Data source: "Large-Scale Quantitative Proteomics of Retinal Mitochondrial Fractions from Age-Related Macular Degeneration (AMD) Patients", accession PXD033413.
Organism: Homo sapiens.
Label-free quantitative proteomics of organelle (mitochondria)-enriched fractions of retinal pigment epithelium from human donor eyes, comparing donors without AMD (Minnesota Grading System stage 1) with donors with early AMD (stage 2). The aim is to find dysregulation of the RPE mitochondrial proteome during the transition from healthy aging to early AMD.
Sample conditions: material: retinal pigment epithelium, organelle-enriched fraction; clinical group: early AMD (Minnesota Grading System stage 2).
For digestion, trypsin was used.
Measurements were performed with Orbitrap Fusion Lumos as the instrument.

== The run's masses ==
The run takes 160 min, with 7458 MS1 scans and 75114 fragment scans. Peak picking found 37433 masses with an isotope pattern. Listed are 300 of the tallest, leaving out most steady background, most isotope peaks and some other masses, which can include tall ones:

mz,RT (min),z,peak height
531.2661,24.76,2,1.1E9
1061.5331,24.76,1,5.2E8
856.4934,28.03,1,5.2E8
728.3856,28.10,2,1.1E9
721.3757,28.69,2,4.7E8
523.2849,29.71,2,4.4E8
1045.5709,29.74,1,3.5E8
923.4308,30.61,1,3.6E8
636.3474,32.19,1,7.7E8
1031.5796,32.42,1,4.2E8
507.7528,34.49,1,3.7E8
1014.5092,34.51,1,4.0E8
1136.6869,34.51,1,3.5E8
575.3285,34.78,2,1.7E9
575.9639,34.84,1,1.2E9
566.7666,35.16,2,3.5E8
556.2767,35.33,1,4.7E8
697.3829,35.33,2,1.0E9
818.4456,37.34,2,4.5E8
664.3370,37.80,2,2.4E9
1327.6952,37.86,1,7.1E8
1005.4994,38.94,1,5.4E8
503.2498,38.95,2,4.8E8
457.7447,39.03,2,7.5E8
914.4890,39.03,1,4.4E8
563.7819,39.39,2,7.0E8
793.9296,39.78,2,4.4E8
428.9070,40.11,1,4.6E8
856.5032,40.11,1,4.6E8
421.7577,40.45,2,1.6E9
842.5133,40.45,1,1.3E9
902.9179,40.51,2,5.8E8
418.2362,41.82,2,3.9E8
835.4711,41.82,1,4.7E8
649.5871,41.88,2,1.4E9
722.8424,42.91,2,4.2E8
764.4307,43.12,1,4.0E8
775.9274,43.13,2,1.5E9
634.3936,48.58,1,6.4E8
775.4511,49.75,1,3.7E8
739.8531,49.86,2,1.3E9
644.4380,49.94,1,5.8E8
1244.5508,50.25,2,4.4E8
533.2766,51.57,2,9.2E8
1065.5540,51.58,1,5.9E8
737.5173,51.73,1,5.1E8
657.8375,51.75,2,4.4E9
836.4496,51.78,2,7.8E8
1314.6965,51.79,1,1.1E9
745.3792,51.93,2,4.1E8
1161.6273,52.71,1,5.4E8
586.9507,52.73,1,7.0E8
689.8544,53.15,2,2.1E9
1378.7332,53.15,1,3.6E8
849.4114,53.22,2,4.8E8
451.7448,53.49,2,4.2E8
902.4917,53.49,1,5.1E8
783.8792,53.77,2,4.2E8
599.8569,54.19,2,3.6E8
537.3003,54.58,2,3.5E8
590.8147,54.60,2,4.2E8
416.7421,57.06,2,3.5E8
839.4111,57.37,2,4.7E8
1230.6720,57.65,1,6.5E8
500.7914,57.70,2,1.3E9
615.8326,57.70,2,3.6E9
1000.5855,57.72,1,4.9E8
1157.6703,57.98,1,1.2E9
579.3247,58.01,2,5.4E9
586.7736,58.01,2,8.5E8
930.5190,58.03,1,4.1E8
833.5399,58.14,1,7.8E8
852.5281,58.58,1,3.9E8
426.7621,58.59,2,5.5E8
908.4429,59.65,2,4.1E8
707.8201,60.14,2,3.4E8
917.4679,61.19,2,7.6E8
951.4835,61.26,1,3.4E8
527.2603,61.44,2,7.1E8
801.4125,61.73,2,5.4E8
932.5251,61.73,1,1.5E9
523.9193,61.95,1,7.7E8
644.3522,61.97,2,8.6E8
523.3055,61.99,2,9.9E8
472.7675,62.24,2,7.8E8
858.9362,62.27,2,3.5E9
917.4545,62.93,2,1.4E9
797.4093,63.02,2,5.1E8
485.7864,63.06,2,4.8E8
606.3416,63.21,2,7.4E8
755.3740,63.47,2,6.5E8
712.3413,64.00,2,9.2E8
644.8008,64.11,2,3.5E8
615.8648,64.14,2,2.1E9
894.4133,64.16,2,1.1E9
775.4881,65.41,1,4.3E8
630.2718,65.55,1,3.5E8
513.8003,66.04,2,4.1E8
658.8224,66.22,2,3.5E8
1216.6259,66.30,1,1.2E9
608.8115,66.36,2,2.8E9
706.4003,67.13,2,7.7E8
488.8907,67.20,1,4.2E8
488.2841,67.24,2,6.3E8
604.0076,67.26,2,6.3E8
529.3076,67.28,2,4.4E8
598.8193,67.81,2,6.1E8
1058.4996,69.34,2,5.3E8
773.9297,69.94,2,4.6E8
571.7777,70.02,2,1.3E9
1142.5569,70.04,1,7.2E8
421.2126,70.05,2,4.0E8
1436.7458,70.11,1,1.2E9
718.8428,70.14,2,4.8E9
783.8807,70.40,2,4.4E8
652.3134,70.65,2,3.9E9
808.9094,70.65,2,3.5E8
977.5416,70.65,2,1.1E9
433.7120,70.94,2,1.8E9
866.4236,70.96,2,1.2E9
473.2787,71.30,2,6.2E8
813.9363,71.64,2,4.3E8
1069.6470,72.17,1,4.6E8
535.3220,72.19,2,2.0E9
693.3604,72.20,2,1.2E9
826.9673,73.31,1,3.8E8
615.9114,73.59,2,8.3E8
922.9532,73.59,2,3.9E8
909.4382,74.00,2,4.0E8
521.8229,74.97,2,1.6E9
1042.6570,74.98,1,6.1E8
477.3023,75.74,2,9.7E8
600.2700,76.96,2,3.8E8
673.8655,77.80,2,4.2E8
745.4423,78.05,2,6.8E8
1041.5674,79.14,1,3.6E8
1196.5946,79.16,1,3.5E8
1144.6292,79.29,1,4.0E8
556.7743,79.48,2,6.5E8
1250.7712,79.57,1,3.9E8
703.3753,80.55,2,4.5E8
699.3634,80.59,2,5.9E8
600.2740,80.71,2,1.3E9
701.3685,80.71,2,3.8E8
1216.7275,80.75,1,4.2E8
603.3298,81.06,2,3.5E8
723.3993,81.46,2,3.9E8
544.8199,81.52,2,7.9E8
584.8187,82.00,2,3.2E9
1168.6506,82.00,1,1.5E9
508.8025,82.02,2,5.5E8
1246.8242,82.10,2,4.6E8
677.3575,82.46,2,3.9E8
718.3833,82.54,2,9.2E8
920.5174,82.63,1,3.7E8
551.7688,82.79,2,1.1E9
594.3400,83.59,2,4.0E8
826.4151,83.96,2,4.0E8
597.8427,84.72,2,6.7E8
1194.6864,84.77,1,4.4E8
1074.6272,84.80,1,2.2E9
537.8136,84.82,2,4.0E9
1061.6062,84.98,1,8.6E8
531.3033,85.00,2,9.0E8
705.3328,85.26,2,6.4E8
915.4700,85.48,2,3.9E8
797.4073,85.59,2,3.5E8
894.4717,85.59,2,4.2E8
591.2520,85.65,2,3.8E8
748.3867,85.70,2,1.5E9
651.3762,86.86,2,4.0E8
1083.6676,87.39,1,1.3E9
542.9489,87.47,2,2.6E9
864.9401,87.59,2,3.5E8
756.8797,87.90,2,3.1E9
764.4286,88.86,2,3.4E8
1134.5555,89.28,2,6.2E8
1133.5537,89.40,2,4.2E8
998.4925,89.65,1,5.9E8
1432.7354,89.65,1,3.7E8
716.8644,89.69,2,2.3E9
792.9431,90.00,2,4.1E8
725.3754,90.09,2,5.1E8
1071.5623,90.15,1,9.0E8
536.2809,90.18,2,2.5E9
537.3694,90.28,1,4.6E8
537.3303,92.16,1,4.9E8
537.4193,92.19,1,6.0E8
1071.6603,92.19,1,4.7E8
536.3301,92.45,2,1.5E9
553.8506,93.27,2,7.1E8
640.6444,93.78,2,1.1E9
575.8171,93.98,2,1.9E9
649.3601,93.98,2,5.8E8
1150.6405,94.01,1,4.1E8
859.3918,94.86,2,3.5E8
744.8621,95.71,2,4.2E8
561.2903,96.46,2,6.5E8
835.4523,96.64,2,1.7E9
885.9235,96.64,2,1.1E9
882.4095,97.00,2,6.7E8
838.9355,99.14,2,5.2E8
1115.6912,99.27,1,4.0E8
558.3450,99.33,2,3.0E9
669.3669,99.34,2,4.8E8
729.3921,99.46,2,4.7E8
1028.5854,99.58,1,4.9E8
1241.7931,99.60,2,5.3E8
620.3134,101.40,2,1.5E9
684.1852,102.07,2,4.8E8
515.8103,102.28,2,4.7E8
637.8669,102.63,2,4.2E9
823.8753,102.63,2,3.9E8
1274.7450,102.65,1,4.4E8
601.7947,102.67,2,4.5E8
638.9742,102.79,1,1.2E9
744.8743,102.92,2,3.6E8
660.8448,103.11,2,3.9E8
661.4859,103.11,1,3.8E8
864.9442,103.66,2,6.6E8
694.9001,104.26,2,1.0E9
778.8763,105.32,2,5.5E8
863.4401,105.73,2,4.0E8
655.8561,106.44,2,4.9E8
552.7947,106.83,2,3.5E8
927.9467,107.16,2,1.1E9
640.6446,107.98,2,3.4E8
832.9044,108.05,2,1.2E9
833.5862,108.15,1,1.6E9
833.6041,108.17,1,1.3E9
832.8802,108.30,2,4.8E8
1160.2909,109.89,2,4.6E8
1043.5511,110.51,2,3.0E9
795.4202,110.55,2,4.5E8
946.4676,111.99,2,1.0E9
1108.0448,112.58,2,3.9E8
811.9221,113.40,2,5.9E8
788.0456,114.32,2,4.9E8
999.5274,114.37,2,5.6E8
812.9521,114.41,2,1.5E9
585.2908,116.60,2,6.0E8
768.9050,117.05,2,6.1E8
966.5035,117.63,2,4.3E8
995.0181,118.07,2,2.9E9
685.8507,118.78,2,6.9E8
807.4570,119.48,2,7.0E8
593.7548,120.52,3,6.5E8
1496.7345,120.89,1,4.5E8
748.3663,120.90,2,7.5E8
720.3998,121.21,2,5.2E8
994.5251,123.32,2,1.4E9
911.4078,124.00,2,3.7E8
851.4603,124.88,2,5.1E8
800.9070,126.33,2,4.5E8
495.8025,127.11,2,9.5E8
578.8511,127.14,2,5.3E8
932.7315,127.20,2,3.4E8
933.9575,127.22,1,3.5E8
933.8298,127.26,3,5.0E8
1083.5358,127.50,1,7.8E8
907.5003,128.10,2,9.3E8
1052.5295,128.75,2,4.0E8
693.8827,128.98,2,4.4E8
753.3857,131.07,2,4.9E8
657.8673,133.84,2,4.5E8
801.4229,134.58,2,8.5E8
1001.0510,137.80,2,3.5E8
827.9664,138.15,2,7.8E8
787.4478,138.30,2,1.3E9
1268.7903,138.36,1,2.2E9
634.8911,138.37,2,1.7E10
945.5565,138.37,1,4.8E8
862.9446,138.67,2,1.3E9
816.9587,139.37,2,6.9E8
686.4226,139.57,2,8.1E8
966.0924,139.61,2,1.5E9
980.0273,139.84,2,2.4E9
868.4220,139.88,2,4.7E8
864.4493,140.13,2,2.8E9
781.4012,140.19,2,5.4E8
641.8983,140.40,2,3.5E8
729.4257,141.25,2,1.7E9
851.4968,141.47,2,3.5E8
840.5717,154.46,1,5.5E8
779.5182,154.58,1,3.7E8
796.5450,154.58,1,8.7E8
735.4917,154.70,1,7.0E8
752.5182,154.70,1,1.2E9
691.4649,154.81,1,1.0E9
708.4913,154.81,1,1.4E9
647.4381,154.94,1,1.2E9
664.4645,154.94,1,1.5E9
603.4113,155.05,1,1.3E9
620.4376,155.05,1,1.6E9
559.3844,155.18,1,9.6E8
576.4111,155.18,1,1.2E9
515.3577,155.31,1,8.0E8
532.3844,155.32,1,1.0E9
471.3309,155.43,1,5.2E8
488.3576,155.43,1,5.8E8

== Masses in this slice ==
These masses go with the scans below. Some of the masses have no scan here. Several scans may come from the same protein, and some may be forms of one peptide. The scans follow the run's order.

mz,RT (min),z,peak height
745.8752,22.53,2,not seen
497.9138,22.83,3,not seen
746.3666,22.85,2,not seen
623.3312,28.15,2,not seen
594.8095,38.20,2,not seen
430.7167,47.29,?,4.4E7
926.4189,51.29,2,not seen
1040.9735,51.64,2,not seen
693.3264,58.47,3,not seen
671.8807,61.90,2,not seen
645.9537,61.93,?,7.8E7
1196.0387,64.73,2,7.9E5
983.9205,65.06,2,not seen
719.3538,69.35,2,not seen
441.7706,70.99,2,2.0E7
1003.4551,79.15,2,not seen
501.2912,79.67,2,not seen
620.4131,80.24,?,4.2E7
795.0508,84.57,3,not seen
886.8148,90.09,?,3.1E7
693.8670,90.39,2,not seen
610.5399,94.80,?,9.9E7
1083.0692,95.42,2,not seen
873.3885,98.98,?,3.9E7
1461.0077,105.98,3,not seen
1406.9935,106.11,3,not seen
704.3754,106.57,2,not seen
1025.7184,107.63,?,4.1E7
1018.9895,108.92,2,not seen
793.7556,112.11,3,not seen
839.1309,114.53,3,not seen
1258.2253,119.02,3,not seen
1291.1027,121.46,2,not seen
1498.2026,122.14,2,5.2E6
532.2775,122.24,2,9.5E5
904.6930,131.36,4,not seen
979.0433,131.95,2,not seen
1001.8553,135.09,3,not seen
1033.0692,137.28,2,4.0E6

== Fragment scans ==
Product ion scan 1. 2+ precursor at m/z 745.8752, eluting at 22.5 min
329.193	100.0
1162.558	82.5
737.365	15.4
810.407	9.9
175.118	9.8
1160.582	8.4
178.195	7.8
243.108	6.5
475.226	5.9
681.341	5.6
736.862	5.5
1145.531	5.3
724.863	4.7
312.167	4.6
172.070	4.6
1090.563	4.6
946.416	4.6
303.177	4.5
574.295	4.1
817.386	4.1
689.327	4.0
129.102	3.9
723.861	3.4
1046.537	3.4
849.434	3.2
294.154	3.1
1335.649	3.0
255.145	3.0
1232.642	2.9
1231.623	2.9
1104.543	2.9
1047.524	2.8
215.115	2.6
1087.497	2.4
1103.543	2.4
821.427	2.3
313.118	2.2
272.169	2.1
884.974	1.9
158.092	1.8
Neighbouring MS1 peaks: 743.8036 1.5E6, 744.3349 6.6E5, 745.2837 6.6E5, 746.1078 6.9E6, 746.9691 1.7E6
Match: NGAAGGPRPAPTDGPR, 99%
Source protein: Ceramide synthase 4 (CERS4, Q9HA82)
Explained peaks: 158.092 -> y1-17, 172.070 -> b2, 175.118 -> y1, 215.115 -> a3, 243.108 -> b3, 255.145 -> y2-17, 272.169 -> y2, 312.167 -> y3-17, 329.193 -> y3, 681.341 -> b8, 736.862 -> p-18^2+, 737.365 -> p-17^2+, 810.407 -> y8, 849.434 -> b10, 1046.537 -> y10-17, 1047.524 -> b12, 1103.543 -> y11-17, 1104.543 -> y11-17 13C, 1145.531 -> b13-17, 1160.582 -> y12-17, 1162.558 -> b13, 1231.623 -> y13-17

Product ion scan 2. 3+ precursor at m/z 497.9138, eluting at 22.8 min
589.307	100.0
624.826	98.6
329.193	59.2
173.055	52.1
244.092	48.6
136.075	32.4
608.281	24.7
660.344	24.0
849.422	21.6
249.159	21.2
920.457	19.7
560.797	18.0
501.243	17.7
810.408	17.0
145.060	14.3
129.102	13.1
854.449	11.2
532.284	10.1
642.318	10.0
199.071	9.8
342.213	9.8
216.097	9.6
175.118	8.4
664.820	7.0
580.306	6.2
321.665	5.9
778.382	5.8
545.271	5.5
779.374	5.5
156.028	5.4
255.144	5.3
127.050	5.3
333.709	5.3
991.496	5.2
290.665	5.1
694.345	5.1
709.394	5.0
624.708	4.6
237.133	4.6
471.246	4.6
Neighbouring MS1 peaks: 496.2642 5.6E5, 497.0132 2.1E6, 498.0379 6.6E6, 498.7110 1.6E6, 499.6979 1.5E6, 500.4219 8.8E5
Relative to scan 1, the neutral mass is about 0.98 Da heavier. Shared peaks include scan 1's y1, y3 and y8. Shifted by that mass: scan 1's b2 to 173.055, b3 to 244.092.
Match: N(+0.98)GAAGGPRPAPTDGPR, 95%
Source protein: Ceramide synthase 4 (CERS4, Q9HA82)
Explained peaks: 145.060 -> a2, 156.028 -> b2-17, 173.055 -> b2, 175.118 -> y1, 216.097 -> a3, 244.092 -> b3, 255.144 -> y2-17, 321.665 -> y6^2+, 329.193 -> y3, 532.284 -> y10^2+, 545.271 -> y5, 560.797 -> y11^2+, 580.306 -> y12-18^2+, 589.307 -> y12^2+, 624.826 -> y13^2+, 642.318 -> y6, 660.344 -> y14^2+, 779.374 -> b9, 810.408 -> y8

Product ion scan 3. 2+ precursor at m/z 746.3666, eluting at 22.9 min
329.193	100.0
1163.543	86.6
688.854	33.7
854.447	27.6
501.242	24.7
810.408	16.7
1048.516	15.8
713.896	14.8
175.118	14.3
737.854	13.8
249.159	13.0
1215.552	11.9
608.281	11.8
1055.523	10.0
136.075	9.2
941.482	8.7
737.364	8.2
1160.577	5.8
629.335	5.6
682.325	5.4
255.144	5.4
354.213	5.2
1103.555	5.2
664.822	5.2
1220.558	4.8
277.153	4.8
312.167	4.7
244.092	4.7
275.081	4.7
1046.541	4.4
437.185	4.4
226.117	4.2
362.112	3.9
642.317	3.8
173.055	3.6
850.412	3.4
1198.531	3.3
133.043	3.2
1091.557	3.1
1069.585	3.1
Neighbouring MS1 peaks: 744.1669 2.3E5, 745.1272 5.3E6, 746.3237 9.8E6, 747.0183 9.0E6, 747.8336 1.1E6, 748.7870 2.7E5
Same neutral mass as scan 2, in a different charge state and at about the same time. Shared peaks include scan 2's b2, b3, y1, y3, y6 and y8.
Match: N(+0.98)GAAGGPRPAPTDGPR, 99%
Source protein: Ceramide synthase 4 (CERS4, Q9HA82)
Explained peaks: 173.055 -> b2, 175.118 -> y1, 244.092 -> b3, 255.144 -> y2-17, 312.167 -> y3-17, 329.193 -> y3, 642.317 -> y6, 682.325 -> b8, 688.854 -> y15^2+, 737.364 -> p-18^2+, 737.854 -> p-17^2+, 810.408 -> y8, 850.412 -> b10, 1046.541 -> y10-17, 1048.516 -> b12, 1103.555 -> y11-17, 1160.577 -> y12-17, 1163.543 -> b13, 1220.558 -> b14

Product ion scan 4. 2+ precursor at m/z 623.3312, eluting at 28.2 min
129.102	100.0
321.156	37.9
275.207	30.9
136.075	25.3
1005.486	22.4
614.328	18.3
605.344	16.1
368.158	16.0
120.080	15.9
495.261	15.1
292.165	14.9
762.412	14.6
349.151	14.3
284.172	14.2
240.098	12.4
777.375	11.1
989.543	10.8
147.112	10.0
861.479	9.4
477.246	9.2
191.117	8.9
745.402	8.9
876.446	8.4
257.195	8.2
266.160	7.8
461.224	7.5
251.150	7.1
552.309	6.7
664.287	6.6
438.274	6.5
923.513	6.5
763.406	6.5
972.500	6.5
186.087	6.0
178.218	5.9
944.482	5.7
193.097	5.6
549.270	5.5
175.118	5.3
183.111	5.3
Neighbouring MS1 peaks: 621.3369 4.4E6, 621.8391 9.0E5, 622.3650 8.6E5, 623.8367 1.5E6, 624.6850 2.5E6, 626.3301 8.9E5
Match: QQQVTTYLHK, 99%
Source protein: Protein O-mannosyl-transferase 2 (POMT2, Q9UKY4)
Explained peaks: 129.102 -> y1-18, 136.075 -> imm. Y, 147.112 -> y1, 240.098 -> b2-17, 266.160 -> y2-18, 284.172 -> y2, 368.158 -> b3-17, 614.328 -> p-18^2+, 762.412 -> y6, 861.479 -> y7, 944.482 -> b8-18, 972.500 -> y8-17, 989.543 -> y8

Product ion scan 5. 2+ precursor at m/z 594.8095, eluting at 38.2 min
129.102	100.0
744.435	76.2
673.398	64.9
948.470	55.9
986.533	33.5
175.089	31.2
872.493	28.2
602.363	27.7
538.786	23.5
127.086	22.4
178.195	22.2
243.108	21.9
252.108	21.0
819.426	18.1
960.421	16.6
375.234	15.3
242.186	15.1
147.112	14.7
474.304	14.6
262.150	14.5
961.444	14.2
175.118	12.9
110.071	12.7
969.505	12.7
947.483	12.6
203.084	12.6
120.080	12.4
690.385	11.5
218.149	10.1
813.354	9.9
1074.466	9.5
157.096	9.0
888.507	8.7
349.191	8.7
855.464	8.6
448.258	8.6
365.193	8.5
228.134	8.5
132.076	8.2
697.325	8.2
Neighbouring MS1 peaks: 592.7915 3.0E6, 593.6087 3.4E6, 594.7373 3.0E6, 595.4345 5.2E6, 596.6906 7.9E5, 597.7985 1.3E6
Match: AMNQAAQVLSR, 99%
Source protein: Pleckstrin homology domain-containing family A member 7 (PLEKHA7, Q6IQ23)
Explained peaks: 175.089 -> a2, 175.118 -> y1, 203.084 -> b2, 228.134 -> QV internal, 243.108 -> NQ internal, 262.150 -> y2, 375.234 -> y3, 474.304 -> y4, 602.363 -> y5, 673.398 -> y6, 744.435 -> y7, 855.464 -> y8-17, 872.493 -> y8, 969.505 -> y9-17, 986.533 -> y9
Further peaks fit a co-eluting peptide: LKEEIEVMAK, 2+, precursor 595.33. Ions: 147.112 -> y1, 218.149 -> y2, 242.186 -> b2, 349.191 -> y3, 448.258 -> y4, 690.385 -> y6, 819.426 -> y7, 948.470 -> y8

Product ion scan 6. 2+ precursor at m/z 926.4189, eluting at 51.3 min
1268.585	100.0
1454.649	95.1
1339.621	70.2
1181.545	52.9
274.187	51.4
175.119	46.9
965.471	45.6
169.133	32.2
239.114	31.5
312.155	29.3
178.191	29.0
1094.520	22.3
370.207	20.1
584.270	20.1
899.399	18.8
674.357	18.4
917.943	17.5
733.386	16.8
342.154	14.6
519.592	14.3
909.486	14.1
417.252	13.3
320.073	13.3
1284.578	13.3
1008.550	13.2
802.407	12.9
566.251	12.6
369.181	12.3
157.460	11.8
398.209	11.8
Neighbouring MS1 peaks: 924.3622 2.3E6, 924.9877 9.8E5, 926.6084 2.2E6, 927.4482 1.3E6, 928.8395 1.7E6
Match: SGGPVDASSEYQQELER, 99%
Source protein: ATP synthase peripheral stalk subunit F6, mitochondrial (ATP5PF, P18859)
Explained peaks: 175.119 -> y1, 312.155 -> PVD internal, 369.181 -> GPVD internal, 398.209 -> b5, 417.252 -> y3, 566.251 -> b7-18, 584.270 -> b7, 674.357 -> y5, 802.407 -> y6, 965.471 -> y7, 1094.520 -> y8, 1181.545 -> y9, 1268.585 -> y10, 1339.621 -> y11, 1454.649 -> y12

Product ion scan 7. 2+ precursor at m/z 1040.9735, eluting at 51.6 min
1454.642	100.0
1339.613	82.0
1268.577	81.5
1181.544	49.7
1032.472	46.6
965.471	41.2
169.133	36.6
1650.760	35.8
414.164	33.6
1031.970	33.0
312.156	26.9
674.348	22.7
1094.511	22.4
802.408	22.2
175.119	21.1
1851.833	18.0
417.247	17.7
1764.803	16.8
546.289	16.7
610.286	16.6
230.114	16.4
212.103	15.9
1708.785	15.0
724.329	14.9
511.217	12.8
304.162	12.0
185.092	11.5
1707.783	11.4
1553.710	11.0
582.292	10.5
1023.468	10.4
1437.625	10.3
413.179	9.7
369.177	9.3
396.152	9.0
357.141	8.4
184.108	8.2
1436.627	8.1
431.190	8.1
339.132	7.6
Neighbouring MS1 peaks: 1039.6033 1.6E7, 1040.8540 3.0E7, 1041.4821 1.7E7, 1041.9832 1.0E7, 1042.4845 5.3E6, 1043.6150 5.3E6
Relative to scan 6, the neutral mass is about 229.11 Da heavier. The peaks in common include scan 6's y5, y6, y7, y8, y9, y10, y11 and y12.
Match: QTSGGPVDASSEYQQELER, 99%
Source protein: ATP synthase peripheral stalk subunit F6, mitochondrial (ATP5PF, P18859)
Explained peaks: 175.119 -> y1, 212.103 -> b2-18, 230.114 -> b2, 304.162 -> y2, 312.156 -> PVD internal, 357.141 -> b4-17, 369.177 -> GPVD internal, 413.179 -> b5-18, 414.164 -> b5-17, 417.247 -> y3, 431.190 -> b5, 511.217 -> b6-17, 546.289 -> y4, 610.286 -> b7-17, 674.348 -> y5, 724.329 -> b8-18, 802.408 -> y6, 965.471 -> y7, 1031.970 -> p-18^2+, 1032.472 -> p-18^2+ 13C, 1094.511 -> y8, 1181.544 -> y9, 1268.577 -> y10, 1339.613 -> y11, 1436.627 -> y12-18, 1437.625 -> y12-17, 1454.642 -> y12, 1553.710 -> y13, 1650.760 -> y14, 1707.783 -> y15, 1708.785 -> y15 13C, 1764.803 -> y16, 1851.833 -> y17

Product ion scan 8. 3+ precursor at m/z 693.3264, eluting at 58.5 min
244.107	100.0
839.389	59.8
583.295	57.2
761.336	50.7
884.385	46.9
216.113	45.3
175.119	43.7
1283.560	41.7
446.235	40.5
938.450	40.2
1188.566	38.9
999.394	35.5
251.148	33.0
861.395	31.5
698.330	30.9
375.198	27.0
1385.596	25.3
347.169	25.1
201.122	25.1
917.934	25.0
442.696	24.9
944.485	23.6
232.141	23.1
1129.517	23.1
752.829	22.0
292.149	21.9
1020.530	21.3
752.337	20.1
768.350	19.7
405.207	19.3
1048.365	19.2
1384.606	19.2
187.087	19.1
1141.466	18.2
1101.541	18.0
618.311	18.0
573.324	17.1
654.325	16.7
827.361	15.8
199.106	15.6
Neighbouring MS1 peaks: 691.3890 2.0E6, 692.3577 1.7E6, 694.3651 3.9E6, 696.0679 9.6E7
Match: GWLSLHTGNLDGEDHAAER, 99%
Source protein: Small ribosomal subunit protein uS3m (MRPS24, Q96EL2)
Explained peaks: 175.119 -> y1, 201.122 -> LS internal, 216.113 -> a2, 244.107 -> b2, 251.148 -> LH internal, 292.149 -> y5^2+, 375.198 -> y3, 442.696 -> y8^2+, 446.235 -> y4, 583.295 -> y5, 752.337 -> y14-18^2+, 752.829 -> y14-17^2+, 761.336 -> y14^2+, 827.361 -> y7, 861.395 -> y16^2+, 884.385 -> y8, 917.934 -> y17^2+, 1283.560 -> y12, 1384.606 -> y13

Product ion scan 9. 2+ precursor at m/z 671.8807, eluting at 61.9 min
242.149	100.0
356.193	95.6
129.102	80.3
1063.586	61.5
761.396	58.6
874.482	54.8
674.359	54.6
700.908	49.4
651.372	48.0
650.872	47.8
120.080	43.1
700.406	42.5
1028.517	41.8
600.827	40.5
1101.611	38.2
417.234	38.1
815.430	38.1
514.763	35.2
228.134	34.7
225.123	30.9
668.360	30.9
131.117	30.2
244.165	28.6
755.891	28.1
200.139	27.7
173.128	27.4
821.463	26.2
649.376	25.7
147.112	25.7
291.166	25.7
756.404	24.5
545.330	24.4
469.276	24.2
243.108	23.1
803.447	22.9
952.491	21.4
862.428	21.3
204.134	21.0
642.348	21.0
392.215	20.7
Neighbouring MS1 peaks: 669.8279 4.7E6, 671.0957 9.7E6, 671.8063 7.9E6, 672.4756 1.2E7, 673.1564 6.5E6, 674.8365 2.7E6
Match: IQNILSEKPTVT, 99%
Source protein: Serum paraoxonase/arylesterase 2 (PON2, Q15165)
Explained peaks: 225.123 -> b2-17, 242.149 -> b2, 356.193 -> b3, 417.234 -> y4, 469.276 -> b4, 545.330 -> y5, 651.372 -> b6-18, 674.359 -> y6, 761.396 -> y7, 874.482 -> y8, 1101.611 -> y10

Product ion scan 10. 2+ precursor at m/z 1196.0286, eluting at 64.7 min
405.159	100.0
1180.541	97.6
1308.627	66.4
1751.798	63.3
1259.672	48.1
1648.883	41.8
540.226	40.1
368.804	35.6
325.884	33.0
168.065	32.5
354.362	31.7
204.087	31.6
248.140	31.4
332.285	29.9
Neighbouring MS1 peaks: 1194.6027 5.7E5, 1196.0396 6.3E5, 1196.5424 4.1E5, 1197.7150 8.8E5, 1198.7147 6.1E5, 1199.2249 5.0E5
Match: C(+57.02)PFYAAEQDKGALEGSSC(+57.02)PFR with an M+1 precursor, 60%; other, 40%
Source protein: Heme oxygenase 2 (HMOX2, P30519), if the peptide is right
Explained peaks: 405.159 -> b3, 1180.541 -> y11, 1308.627 -> y12, 1751.798 -> y16

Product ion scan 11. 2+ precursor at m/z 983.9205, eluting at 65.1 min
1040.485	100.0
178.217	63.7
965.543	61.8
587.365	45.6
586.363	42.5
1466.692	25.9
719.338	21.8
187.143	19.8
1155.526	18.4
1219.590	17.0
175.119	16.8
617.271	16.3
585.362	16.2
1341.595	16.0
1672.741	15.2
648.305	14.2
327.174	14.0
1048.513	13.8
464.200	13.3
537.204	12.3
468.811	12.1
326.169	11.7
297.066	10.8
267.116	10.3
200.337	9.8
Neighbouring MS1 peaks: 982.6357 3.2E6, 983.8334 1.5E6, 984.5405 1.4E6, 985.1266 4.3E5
Match: YMTETWDPSHAPDNFR, 90%
Source protein: Solute carrier family 12 member 4 (SLC12A4, Q9UP95)
Explained peaks: 175.119 -> y1, 267.116 -> a2, 648.305 -> y5, 719.338 -> y6, 1040.485 -> y9, 1155.526 -> y10, 1341.595 -> y11, 1672.741 -> y14

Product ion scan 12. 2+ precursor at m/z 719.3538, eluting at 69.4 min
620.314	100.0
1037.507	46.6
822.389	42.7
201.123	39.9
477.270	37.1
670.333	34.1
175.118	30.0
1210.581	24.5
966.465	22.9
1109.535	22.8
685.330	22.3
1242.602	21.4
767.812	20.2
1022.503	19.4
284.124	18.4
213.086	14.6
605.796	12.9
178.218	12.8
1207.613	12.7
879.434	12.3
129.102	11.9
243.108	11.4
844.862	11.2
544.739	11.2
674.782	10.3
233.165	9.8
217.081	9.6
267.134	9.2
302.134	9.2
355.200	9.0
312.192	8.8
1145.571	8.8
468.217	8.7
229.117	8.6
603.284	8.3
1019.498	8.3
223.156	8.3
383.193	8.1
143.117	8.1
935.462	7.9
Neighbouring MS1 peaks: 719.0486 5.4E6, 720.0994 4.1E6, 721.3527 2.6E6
Match: ETAVASSC(+57.02)WSVLK, 90%
Source protein: Mitoguardin 1 (MIGA1, Q8NAN2)
Explained peaks: 129.102 -> y1-18, 213.086 -> b2-18, 284.124 -> b3-18, 302.134 -> b3, 383.193 -> b4-18, 879.434 -> y7, 966.465 -> y8, 1019.498 -> y9-18, 1037.507 -> y9, 1207.613 -> y11

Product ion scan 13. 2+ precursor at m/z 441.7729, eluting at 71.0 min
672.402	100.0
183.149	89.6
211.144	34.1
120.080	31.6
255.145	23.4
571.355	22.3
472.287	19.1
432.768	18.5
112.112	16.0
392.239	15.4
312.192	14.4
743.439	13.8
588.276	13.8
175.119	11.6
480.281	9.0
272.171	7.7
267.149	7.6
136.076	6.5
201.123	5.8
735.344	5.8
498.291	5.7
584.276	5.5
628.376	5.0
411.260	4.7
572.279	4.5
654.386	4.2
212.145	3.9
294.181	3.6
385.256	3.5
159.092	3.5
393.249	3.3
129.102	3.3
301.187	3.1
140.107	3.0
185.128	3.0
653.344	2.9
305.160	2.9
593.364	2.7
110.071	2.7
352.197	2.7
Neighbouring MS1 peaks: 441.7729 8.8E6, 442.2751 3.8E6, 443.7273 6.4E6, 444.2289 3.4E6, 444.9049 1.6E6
Match: IPVTVTPR, 70%; IPTVVTPR, 25%
Source protein: Transmembrane protein 231 (TMEM231, Q9H6L2), if the peptide is right
Explained peaks (top candidate): 175.119 -> y1, 183.149 -> a2, 201.123 -> VT internal, 211.144 -> b2, 212.145 -> b2 13C, 255.145 -> y2-17, 272.171 -> y2, 393.249 -> b4-18, 411.260 -> b4, 432.768 -> p-18^2+, 472.287 -> y4, 498.291 -> PVTVT internal, 593.364 -> b6-18, 654.386 -> y6-18, 672.402 -> y6

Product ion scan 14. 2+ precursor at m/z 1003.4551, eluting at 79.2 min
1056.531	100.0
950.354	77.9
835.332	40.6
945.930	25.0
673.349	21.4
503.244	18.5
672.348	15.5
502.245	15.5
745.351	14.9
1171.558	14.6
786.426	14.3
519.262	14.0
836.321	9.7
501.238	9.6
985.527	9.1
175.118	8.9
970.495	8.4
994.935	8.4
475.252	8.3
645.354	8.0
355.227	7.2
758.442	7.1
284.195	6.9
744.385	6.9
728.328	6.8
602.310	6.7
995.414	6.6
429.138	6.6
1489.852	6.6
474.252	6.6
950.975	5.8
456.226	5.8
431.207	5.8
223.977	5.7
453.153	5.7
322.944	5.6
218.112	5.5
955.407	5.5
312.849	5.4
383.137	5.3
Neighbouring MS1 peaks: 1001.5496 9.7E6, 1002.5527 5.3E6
Match: DRGPMYDDPTLPEGWTR, 90%
Source protein: Methyl-CpG-binding protein 2 (MECP2, P51608)
Explained peaks: 175.118 -> y1, 519.262 -> y4, 728.328 -> y6-17, 745.351 -> y6, 835.332 -> b7, 945.930 -> y16^2+, 950.354 -> b8, 994.935 -> p-17^2+, 1056.531 -> y9, 1171.558 -> y10

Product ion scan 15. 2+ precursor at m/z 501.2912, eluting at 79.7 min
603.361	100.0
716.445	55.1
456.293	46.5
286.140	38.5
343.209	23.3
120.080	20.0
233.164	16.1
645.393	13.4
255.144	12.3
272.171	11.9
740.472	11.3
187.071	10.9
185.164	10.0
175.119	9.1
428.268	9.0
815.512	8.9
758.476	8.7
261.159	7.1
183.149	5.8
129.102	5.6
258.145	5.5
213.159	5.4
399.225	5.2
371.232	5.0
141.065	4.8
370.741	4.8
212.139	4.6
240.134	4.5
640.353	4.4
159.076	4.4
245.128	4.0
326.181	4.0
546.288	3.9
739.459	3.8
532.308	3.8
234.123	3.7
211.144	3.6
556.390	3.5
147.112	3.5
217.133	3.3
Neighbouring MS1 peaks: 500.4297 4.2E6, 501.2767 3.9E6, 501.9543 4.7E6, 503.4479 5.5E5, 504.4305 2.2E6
Match: ADVLFIAPR, 99%
Source protein: Nicastrin (NCSTN, Q92542)
Explained peaks: 120.080 -> imm. F, 159.076 -> a2, 175.119 -> y1, 185.164 -> VL-28 internal, 187.071 -> b2, 213.159 -> VL internal, 233.164 -> LF-28 internal, 255.144 -> y2-17, 258.145 -> a3, 261.159 -> LF internal, 272.171 -> y2, 286.140 -> b3, 326.181 -> y3-17, 343.209 -> y3, 399.225 -> b4, 456.293 -> y4, 546.288 -> b5, 603.361 -> y5, 716.445 -> y6, 815.512 -> y7

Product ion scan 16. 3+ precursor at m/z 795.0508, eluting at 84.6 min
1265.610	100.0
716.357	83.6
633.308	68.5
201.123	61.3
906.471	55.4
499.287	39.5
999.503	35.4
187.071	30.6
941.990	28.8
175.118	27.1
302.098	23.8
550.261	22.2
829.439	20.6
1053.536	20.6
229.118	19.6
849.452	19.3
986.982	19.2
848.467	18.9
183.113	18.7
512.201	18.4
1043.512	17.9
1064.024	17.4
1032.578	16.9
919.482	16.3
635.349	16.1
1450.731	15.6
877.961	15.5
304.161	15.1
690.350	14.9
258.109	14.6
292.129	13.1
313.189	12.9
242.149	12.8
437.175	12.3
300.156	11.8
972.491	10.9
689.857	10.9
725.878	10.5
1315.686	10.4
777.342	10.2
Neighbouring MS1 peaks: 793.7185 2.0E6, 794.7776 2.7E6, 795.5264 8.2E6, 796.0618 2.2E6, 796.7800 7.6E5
Match: EVGEDYQIAIPDSHLPVSEER, 90%
Source protein: Rho guanine nucleotide exchange factor 12 (ARHGEF12, Q9NZN5)
Explained peaks: 175.118 -> y1, 187.071 -> GE internal, 201.123 -> a2, 229.118 -> b2, 242.149 -> QI internal, 292.129 -> YQ internal, 302.098 -> GED internal, 304.161 -> y2, 313.189 -> QIA internal, 437.175 -> PDSH internal, 512.201 -> b5-18, 550.261 -> PDSHL internal, 633.308 -> y11^2+, 689.857 -> y12^2+, 716.357 -> y6, 829.439 -> y7, 1053.536 -> y9, 1265.610 -> y11

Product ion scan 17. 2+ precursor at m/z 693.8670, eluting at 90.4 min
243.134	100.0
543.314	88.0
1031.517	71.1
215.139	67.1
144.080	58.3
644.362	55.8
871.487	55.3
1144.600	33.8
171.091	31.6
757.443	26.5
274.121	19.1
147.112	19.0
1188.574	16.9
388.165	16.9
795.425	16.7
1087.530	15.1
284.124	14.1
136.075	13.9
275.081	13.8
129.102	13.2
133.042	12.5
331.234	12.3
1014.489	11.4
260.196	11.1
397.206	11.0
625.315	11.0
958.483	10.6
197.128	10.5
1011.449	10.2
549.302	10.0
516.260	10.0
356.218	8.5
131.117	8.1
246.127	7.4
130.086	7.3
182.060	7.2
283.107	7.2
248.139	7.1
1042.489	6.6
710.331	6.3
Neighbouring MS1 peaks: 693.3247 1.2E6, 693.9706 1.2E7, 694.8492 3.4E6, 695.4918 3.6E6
Match: LEIC(+57.02)NLTPDALK, 99%
Source protein: Calpain-1 catalytic subunit (CAPN1, P07384)
Explained peaks: 129.102 -> y1-18, 130.086 -> y1-17, 133.042 -> imm. C(cam), 147.112 -> y1, 215.139 -> a2, 243.134 -> b2, 246.127 -> IC(+57.02)-28 internal, 260.196 -> y2, 274.121 -> IC(+57.02) internal, 275.081 -> C(+57.02)N internal, 284.124 -> PDA internal, 331.234 -> y3, 356.218 -> b3, 388.165 -> IC(+57.02)N internal, 397.206 -> PDAL internal, 516.260 -> y9^2+, 543.314 -> y5, 644.362 -> y6, 757.443 -> y7, 871.487 -> y8, 1014.489 -> y9-17, 1031.517 -> y9, 1144.600 -> y10

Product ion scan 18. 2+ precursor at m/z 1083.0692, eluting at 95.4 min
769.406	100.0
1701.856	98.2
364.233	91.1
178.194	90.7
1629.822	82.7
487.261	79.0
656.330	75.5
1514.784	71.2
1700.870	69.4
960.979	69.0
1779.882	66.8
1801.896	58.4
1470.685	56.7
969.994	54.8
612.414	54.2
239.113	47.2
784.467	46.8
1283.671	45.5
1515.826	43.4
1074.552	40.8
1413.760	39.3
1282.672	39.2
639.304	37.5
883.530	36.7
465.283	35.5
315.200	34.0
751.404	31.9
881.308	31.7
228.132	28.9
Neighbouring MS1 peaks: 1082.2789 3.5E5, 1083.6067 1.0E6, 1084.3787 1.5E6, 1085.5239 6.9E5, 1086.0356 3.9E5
Match: LLHTADTC(+57.02)QLEVALIGASPR, 90%
Source protein: Glycosylated lysosomal membrane protein (GLMP, Q8WWB7)
Explained peaks: 239.113 -> HT internal, 364.233 -> b3, 465.283 -> b4, 487.261 -> y5, 784.467 -> y8, 883.530 -> y9, 960.979 -> y18-18^2+, 969.994 -> y18^2+, 1074.552 -> p-17^2+, 1413.760 -> y13, 1514.784 -> y14, 1629.822 -> y15, 1700.870 -> y16, 1801.896 -> y17

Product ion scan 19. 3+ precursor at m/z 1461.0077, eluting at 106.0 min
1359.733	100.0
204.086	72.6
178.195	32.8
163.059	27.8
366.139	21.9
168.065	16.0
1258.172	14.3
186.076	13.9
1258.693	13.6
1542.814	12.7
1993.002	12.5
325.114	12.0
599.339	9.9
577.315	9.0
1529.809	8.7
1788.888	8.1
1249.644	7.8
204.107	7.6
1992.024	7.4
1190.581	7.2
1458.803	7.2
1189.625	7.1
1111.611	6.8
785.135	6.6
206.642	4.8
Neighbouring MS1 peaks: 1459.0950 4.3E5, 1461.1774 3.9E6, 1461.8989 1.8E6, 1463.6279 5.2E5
Match: no reliable match

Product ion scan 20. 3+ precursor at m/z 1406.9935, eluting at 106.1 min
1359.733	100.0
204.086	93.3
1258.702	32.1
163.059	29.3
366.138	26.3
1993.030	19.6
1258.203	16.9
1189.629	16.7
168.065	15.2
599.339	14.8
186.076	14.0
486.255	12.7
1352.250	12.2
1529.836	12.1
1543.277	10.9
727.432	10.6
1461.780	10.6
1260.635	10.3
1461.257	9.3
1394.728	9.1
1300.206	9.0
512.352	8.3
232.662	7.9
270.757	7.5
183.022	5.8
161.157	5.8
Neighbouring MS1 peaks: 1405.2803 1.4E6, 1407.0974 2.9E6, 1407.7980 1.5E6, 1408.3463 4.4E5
Match: none found

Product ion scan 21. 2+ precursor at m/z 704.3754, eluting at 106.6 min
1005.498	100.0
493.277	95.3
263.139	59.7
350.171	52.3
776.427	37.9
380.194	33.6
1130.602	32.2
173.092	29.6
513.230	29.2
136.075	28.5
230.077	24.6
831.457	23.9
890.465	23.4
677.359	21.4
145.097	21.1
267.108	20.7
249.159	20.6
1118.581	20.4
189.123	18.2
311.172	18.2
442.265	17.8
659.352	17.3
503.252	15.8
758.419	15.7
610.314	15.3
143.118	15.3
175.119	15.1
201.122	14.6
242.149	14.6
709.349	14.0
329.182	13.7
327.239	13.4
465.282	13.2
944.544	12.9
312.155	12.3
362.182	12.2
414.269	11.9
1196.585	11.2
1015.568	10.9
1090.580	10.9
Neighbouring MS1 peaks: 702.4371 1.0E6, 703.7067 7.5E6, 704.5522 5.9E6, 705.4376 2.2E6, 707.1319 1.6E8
Match: HELLPSVNDITAV, 99%
Source protein: Serum paraoxonase/arylesterase 2 (PON2, Q15165)
Explained peaks: 145.097 -> TA-28 internal, 173.092 -> TA internal, 189.123 -> y2, 230.077 -> ND internal, 267.108 -> b2, 362.182 -> b3-18, 380.194 -> b3, 465.282 -> a4, 493.277 -> b4, 503.252 -> b9^2+, 513.230 -> PSVND internal, 610.314 -> b11^2+, 659.352 -> b6-18, 677.359 -> b6, 758.419 -> b7-18, 776.427 -> b7, 890.465 -> b8, 1005.498 -> b9, 1090.580 -> a10, 1118.581 -> b10

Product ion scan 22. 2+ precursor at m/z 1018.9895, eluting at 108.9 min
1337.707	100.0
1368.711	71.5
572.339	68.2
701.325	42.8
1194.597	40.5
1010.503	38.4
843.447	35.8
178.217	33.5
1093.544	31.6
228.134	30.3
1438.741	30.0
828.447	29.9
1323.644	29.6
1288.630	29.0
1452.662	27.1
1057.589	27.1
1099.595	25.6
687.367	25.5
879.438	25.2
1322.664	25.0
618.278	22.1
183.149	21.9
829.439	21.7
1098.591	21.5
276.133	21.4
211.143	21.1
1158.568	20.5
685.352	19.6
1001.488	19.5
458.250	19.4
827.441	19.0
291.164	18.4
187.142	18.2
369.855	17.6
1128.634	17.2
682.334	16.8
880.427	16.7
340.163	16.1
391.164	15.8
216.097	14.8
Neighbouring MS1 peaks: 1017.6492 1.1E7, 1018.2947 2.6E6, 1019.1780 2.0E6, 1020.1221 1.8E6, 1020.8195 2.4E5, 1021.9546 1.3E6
Match: VQFQDMC(+57.02)ATIGVDPLASGK, 90%
Source protein: Vacuolar-sorting protein SNF8 (SNF8, Q96H20)
Explained peaks: 216.097 -> ASG internal, 228.134 -> b2, 291.164 -> y3, 572.339 -> y6, 618.278 -> b5, 687.367 -> y7, 843.447 -> y9, 1057.589 -> y11, 1128.634 -> y12

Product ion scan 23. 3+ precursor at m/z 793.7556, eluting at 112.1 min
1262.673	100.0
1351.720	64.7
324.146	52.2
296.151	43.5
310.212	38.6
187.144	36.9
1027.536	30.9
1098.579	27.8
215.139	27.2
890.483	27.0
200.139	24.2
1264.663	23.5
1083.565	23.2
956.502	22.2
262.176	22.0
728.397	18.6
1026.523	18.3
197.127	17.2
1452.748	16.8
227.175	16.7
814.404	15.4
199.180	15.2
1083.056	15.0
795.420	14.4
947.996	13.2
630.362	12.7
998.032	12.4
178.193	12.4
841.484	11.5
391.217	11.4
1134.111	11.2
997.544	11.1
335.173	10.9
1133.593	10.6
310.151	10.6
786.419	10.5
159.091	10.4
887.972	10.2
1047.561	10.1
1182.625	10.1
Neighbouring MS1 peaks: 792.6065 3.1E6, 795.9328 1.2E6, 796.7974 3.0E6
Match: LTLYDIAHTPGVAADLSHIE(+14.02)TK, 40%; LTLYDIAHTPGVAADLSHIETK(+14.02), 20%; other, 40%
Source protein: Malate dehydrogenase, mitochondrial (MDH2, P40926), if the peptide is right
Explained peaks (top candidate): 187.144 -> a2, 197.127 -> b2-18, 215.139 -> b2, 310.151 -> AHT internal, 310.212 -> b3-18, 391.217 -> y3, 728.397 -> y6, 786.419 -> y15-18^2+, 795.420 -> y15^2+, 841.484 -> y7, 956.502 -> y8, 1026.523 -> y19^2+, 1027.536 -> y9, 1083.056 -> y20^2+, 1083.565 -> y20^2+ 13C, 1098.579 -> y10, 1133.593 -> y21^2+, 1182.625 -> b11, 1351.720 -> y13, 1452.748 -> y14

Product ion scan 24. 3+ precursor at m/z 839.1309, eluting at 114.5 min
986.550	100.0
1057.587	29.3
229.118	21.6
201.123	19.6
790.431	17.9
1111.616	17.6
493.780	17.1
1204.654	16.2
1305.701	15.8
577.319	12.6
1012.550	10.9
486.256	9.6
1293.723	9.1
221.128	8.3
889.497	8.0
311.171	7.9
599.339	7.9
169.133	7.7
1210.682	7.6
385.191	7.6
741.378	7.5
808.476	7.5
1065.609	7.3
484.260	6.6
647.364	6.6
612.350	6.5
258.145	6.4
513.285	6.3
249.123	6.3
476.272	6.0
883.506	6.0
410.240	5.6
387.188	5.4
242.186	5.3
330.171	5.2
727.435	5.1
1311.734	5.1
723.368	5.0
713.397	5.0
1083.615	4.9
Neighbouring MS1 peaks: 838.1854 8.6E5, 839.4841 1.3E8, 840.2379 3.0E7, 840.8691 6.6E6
Match: VETGVLKPGMVVTFAPVNVTTEVK, 99%
Source protein: Elongation factor 1-alpha 1 (EEF1A1, P68104) (or a close relative)
Explained peaks: 201.123 -> a2, 221.128 -> TF-28 internal, 229.118 -> b2, 242.186 -> LK internal, 249.123 -> TF internal, 258.145 -> TGV internal, 311.171 -> PVN internal, 385.191 -> PGMV internal, 387.188 -> b4, 410.240 -> PVNV internal, 476.272 -> y4, 484.260 -> PGMVV internal, 486.256 -> b5, 493.780 -> y9^2+, 577.319 -> y5, 599.339 -> b6, 647.364 -> b13-18^2+, 727.435 -> b7, 790.431 -> y7, 889.497 -> y8, 986.550 -> y9, 1012.550 -> b10, 1057.587 -> y10, 1083.615 -> a11, 1111.616 -> b11, 1204.654 -> y11, 1210.682 -> b12, 1293.723 -> b13-18, 1305.701 -> y12, 1311.734 -> b13

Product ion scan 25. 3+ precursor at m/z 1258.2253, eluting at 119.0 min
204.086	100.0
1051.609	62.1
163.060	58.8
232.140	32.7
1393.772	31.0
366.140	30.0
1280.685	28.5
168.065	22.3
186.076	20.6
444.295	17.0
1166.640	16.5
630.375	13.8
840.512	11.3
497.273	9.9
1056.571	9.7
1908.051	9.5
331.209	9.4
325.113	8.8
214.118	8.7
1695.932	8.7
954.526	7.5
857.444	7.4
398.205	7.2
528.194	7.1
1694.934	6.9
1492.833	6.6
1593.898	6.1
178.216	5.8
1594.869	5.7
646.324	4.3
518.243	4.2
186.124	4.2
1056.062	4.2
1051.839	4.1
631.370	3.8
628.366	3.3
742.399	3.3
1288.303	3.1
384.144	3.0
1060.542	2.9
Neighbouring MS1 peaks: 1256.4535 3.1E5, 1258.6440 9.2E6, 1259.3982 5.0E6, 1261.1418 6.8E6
Match: N(+1864.63)VTTVLNDPNPIWLVGR, 90%
Source protein: Transmembrane protein 231 (TMEM231, Q9H6L2)
Explained peaks: 168.065 -> HexNAc-2H2O oxonium, 186.076 -> HexNAc-H2O oxonium, 186.124 -> a2, 204.086 -> HexNAc oxonium, 214.118 -> b2, 232.140 -> y2, 331.209 -> y3, 366.140 -> HexHexNAc oxonium, 398.205 -> b4-18, 444.295 -> y4, 497.273 -> b5-18, 528.194 -> Hex2HexNAc oxonium, 628.366 -> b6, 630.375 -> y5, 742.399 -> b7, 840.512 -> y7, 857.444 -> b8, 954.526 -> Y0^2+, 1051.609 -> y9, 1056.062 -> Y1^2+, 1056.571 -> Y1^2+ 13C, 1166.640 -> y10, 1280.685 -> y11, 1393.772 -> y12, 1492.833 -> y13, 1593.898 -> y14, 1694.934 -> y15, 1695.932 -> y15 13C, 1908.051 -> Y0

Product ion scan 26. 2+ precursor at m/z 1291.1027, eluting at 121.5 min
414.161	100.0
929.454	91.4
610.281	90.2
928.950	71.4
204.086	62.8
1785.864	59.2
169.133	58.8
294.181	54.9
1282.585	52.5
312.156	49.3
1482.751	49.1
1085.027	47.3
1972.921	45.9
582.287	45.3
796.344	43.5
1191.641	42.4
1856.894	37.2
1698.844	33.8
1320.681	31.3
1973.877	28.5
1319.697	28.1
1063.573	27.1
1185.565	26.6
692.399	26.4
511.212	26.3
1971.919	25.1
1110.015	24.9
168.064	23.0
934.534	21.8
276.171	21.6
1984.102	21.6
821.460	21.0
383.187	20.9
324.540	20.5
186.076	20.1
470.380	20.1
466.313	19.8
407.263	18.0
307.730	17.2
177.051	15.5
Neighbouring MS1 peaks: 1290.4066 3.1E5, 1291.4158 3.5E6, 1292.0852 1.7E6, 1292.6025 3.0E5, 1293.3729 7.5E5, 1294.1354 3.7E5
Match: (-17.03)-QTSGGPVDASSEYQQELERELFK, 99%
Source protein: ATP synthase peripheral stalk subunit F6, mitochondrial (ATP5PF, P18859)
Explained peaks: 276.171 -> y2-18, 294.181 -> y2, 312.156 -> PVD internal, 407.263 -> y3, 414.161 -> b5, 511.212 -> b6, 582.287 -> a7, 610.281 -> b7, 692.399 -> y5, 796.344 -> b9, 821.460 -> y6, 928.950 -> y15^2+, 929.454 -> y15^2+ 13C, 934.534 -> y7, 1063.573 -> y8, 1191.641 -> y9, 1282.585 -> p-17^2+, 1319.697 -> y10, 1482.751 -> y11, 1698.844 -> y13, 1785.864 -> y14, 1856.894 -> y15, 1971.919 -> y16, 1972.921 -> y16 13C

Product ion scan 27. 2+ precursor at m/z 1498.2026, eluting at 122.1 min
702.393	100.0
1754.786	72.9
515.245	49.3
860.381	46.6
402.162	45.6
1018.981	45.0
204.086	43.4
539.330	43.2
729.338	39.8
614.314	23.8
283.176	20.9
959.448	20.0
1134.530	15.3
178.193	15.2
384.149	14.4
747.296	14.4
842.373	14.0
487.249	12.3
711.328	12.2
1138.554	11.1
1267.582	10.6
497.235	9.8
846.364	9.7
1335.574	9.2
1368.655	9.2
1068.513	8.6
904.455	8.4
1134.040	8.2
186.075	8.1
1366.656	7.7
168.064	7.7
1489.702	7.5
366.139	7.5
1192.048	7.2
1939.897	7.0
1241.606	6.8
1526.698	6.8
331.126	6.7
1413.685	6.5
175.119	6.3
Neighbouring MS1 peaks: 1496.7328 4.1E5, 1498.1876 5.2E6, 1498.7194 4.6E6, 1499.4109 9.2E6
Match: SGDAAIVDMVPGKPMC(+57.02)VESFSDYPPLGR, 99%
Source protein: Elongation factor 1-alpha 1 (EEF1A1, P68104) (or a close relative)
Explained peaks: 175.119 -> y1, 283.176 -> PGK internal, 331.126 -> b4, 384.149 -> b5-18, 402.162 -> b5, 487.249 -> a6, 497.235 -> b6-18, 515.245 -> b6, 539.330 -> y5, 614.314 -> b7, 702.393 -> y6, 711.328 -> b8-18, 729.338 -> b8, 842.373 -> b9-18, 860.381 -> b9, 904.455 -> y8, 959.448 -> b10, 1018.981 -> y18^2+, 1068.513 -> y19^2+, 1134.040 -> y20^2+, 1138.554 -> y10, 1241.606 -> b13, 1267.582 -> y11, 1366.656 -> y12, 1368.655 -> y25^2+, 1489.702 -> p-17^2+, 1526.698 -> y13, 1754.786 -> y15, 1939.897 -> y17

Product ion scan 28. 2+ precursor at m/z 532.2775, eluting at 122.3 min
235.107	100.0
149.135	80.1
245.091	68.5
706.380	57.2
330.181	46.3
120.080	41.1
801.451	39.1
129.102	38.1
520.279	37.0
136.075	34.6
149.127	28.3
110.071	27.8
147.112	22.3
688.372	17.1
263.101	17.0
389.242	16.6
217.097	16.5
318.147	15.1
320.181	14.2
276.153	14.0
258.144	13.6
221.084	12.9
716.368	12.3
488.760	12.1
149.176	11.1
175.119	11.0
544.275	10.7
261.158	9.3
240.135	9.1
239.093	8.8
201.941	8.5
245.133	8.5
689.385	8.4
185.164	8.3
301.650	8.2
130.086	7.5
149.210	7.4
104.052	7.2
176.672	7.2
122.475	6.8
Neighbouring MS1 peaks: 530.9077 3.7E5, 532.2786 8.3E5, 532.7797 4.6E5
Match: DFLS(-18.01)VMLEK, 40%; D(-18.01)FLSVMLEK, 40%; other, 20%
Source protein: Glutathione S-transferase kappa 1 (GSTK1, Q9Y2Q3), if the peptide is right
Explained peaks (top candidate): 104.052 -> imm. M, 120.080 -> imm. F, 129.102 -> y1-18, 130.086 -> y1-17, 147.112 -> y1, 235.107 -> a2, 245.091 -> b2-18, 245.133 -> ML internal, 258.144 -> y2-18, 261.158 -> FL internal, 263.101 -> b2, 276.153 -> y2, 330.181 -> FLS(-18.01) internal, 389.242 -> y3, 520.279 -> y4, 544.275 -> b5, 688.372 -> y6, 801.451 -> y7

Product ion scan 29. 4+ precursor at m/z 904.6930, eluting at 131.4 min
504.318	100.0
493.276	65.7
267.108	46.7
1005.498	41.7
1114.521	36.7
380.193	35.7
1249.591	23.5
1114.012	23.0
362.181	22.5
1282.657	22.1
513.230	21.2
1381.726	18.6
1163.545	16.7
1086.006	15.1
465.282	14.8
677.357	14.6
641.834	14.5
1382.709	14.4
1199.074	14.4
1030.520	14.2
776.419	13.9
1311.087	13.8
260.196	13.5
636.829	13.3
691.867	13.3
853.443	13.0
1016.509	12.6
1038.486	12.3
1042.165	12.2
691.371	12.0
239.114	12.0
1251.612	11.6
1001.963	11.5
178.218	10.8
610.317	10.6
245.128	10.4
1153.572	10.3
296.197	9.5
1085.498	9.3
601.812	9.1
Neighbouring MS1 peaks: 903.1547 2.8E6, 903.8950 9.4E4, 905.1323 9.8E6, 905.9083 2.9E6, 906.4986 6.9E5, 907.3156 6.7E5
Relative to scan 21, the neutral mass is about 2208.01 Da heavier. The peaks in common include scan 21's b2, b3, b4, b6, b7, b9 and b11^2+.
Match: HELLPSVNDITAVGPAHFYATNDHYFSDPFLK, 99%
Source protein: Serum paraoxonase/arylesterase 2 (PON2, Q15165)
Explained peaks: 239.114 -> a2, 245.128 -> PF internal, 260.196 -> y2, 267.108 -> b2, 362.181 -> b3-18, 380.193 -> b3, 465.282 -> a4, 493.276 -> b4, 504.318 -> y4, 513.230 -> PSVND internal, 601.812 -> b11-17^2+, 610.317 -> b11^2+, 636.829 -> b12-18^2+, 677.357 -> b6, 776.419 -> b7, 853.443 -> y7, 1005.498 -> b9, 1016.509 -> y8, 1085.498 -> y18^2+, 1086.006 -> y18^2+ 13C, 1114.012 -> y19^2+, 1114.521 -> y19^2+ 13C, 1153.572 -> y9, 1163.545 -> y20^2+, 1199.074 -> y21^2+, 1249.591 -> y22^2+

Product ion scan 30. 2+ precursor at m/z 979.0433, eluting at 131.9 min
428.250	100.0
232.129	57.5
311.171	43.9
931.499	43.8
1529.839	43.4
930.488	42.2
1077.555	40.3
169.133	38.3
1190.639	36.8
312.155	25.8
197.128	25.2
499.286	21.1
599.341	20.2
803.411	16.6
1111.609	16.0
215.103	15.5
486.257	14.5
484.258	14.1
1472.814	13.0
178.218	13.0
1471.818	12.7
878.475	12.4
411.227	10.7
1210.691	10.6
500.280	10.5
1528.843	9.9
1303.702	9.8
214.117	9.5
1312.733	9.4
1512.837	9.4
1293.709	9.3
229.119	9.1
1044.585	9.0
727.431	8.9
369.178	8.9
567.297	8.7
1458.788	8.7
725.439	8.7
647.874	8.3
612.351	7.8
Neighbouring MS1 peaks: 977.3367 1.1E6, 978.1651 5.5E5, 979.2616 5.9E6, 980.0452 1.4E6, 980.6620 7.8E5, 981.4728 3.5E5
Compared with scan 24, the neutral mass is about 558.30 Da lighter. Recurring here: that scan's b2, b5, b6, b7, b11 and b12. Shifted by that mass: scan 24's y7 to 232.129 (y2 here), y9 to 428.250 (y4 here), y10 to 499.286 (y5 here).
Match: VETGVLKPGMVVTFAPVNV, 99%
Source protein: Elongation factor 1-alpha 1 (EEF1A1, P68104) (or a close relative)
Explained peaks: 169.133 -> PV-28 internal, 197.128 -> PV internal, 214.117 -> y2-18, 215.103 -> y2-17, 229.119 -> b2, 232.129 -> y2, 311.171 -> PVN internal, 312.155 -> b3-18, 369.178 -> b4-18, 411.227 -> y4-17, 428.250 -> y4, 484.258 -> PGMVV internal, 486.257 -> b5, 499.286 -> y5, 599.341 -> b6, 727.431 -> b7, 1111.609 -> b11, 1210.691 -> b12, 1293.709 -> b13-18, 1458.788 -> b14, 1471.818 -> y14, 1472.814 -> y14 13C, 1512.837 -> b15-17, 1529.839 -> b15

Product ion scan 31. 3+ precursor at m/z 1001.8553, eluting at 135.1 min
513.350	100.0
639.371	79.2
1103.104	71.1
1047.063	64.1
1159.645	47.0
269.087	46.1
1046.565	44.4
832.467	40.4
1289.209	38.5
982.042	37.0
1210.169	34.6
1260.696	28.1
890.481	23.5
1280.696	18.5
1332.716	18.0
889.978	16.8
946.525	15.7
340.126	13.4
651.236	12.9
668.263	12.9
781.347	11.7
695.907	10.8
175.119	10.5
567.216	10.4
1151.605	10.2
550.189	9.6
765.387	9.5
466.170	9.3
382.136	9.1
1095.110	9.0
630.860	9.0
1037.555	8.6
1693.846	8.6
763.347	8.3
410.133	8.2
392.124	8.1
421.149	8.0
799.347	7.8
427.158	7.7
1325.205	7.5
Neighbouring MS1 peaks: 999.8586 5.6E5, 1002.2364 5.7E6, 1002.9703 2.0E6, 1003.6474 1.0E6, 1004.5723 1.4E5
Match: D(-18.01)GNASGTTLLEALDC(+57.02)ILPPTRPTDKPLR, 85%; other, 15%
Source protein: Elongation factor 1-alpha 1 (EEF1A1, P68104) (or a close relative)
Explained peaks: 175.119 -> y1, 269.087 -> b3, 340.126 -> b4, 410.133 -> b5-17, 427.158 -> b5, 466.170 -> b6-18, 513.350 -> y4, 567.216 -> b7-18, 630.860 -> y11-17^2+, 639.371 -> y11^2+, 668.263 -> b8-18, 695.907 -> y12^2+, 781.347 -> b9-18, 799.347 -> b9, 832.467 -> y14^2+, 889.978 -> y15^2+, 890.481 -> y15^2+ 13C, 946.525 -> y16^2+, 982.042 -> y17^2+, 1037.555 -> y18-18^2+, 1046.565 -> y18^2+, 1047.063 -> y18^2+ 13C, 1103.104 -> y19^2+, 1159.645 -> y20^2+, 1210.169 -> y21^2+, 1260.696 -> y22^2+, 1280.696 -> y23-17^2+, 1289.209 -> y23^2+, 1332.716 -> y24^2+

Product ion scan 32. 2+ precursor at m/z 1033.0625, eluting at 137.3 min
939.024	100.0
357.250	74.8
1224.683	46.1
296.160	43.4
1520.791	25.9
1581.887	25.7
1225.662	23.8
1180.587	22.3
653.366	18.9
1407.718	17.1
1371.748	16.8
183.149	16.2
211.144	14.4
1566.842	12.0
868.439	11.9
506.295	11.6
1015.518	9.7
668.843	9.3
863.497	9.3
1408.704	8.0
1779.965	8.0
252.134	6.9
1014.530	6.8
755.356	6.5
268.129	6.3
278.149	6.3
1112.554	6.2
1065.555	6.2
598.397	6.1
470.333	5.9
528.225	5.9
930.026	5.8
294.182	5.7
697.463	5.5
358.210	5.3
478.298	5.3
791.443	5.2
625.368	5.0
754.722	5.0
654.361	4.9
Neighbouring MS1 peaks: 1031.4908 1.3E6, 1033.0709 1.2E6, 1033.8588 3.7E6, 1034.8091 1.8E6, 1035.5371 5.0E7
Match: STPPTPIFPISDDVGAIPIK, 99%
Source protein: Receptor-type tyrosine-protein phosphatase zeta (PTPRZ1, P23471)
Explained peaks: 183.149 -> PI-28 internal, 211.144 -> PI internal, 268.129 -> b3-18, 278.149 -> TPP-18 internal, 296.160 -> TPP internal, 357.250 -> y3, 358.210 -> PIF internal, 470.333 -> y4, 506.295 -> PPTPI internal, 598.397 -> y6, 653.366 -> PPTPIF internal, 697.463 -> y7, 791.443 -> y15^2+, 930.026 -> y18-18^2+, 939.024 -> y18^2+, 1224.683 -> y12, 1371.748 -> y13, 1581.887 -> y15

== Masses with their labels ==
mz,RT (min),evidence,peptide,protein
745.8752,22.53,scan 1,NGAAGGPRPAPTDGPR,CERS4
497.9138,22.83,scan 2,N(+0.98)GAAGGPRPAPTDGPR,CERS4
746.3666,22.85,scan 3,N(+0.98)GAAGGPRPAPTDGPR,CERS4
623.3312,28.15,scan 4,QQQVTTYLHK,POMT2
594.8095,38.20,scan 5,AMNQAAQVLSR,PLEKHA7
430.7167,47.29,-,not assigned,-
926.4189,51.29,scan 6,SGGPVDASSEYQQELER,ATP5PF
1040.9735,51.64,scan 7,QTSGGPVDASSEYQQELER,ATP5PF
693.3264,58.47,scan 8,GWLSLHTGNLDGEDHAAER,MRPS24
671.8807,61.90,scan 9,IQNILSEKPTVT,PON2
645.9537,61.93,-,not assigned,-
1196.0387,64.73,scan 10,C(+57.02)PFYAAEQDKGALEGSSC(+57.02)PFR with an M+1 precursor (uncertain),"HMOX2, if the peptide is right"
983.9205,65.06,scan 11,YMTETWDPSHAPDNFR,SLC12A4
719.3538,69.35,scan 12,ETAVASSC(+57.02)WSVLK,MIGA1
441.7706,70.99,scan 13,IPVTVTPR (uncertain),"TMEM231, if the peptide is right"
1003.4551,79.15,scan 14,DRGPMYDDPTLPEGWTR,MECP2
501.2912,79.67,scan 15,ADVLFIAPR,NCSTN
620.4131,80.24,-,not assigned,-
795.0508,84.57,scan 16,EVGEDYQIAIPDSHLPVSEER,ARHGEF12
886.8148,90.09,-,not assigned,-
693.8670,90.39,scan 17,LEIC(+57.02)NLTPDALK,CAPN1
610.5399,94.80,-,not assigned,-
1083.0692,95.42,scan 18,LLHTADTC(+57.02)QLEVALIGASPR,GLMP
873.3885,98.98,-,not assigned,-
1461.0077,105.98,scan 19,not assigned,-
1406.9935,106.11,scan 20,not assigned,-
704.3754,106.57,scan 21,HELLPSVNDITAV,PON2
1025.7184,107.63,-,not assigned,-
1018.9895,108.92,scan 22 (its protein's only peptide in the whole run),VQFQDMC(+57.02)ATIGVDPLASGK,SNF8 (rests on one peptide)
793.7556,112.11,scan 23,LTLYDIAHTPGVAADLSHIE(+14.02)TK (only a guess),"MDH2, if the peptide is right"
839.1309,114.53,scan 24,VETGVLKPGMVVTFAPVNVTTEVK,EEF1A1 (or a close relative)
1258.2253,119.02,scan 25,N(+1864.63)VTTVLNDPNPIWLVGR,TMEM231
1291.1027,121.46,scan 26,(-17.03)-QTSGGPVDASSEYQQELERELFK,ATP5PF
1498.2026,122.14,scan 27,SGDAAIVDMVPGKPMC(+57.02)VESFSDYPPLGR,EEF1A1 (or a close relative)
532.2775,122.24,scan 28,DFLS(-18.01)VMLEK (only a guess),"GSTK1, if the peptide is right"
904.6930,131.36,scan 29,HELLPSVNDITAVGPAHFYATNDHYFSDPFLK,PON2
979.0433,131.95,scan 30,VETGVLKPGMVVTFAPVNV,EEF1A1 (or a close relative)
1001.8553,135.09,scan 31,D(-18.01)GNASGTTLLEALDC(+57.02)ILPPTRPTDKPLR,EEF1A1 (or a close relative)
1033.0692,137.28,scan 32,STPPTPIFPISDDVGAIPIK,PTPRZ1

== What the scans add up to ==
- Scans 6, 7 and 26: 3 peptides of ATP synthase peripheral stalk subunit F6, mitochondrial (ATP5PF, P18859). These scans cover residues 55-77 of its 108 residues.
- Scans 9, 21 and 29: 3 peptides of Serum paraoxonase/arylesterase 2 (PON2, Q15165). These scans cover residues 160-191 and 306-317 of its 354 residues.
- Scans 24, 27, 30 and 31: 4 peptides of Elongation factor 1-alpha 1 (EEF1A1, P68104). These scans cover residues 220-247, 267-290 and 396-423 of its 462 residues. Each could also come from a close relative.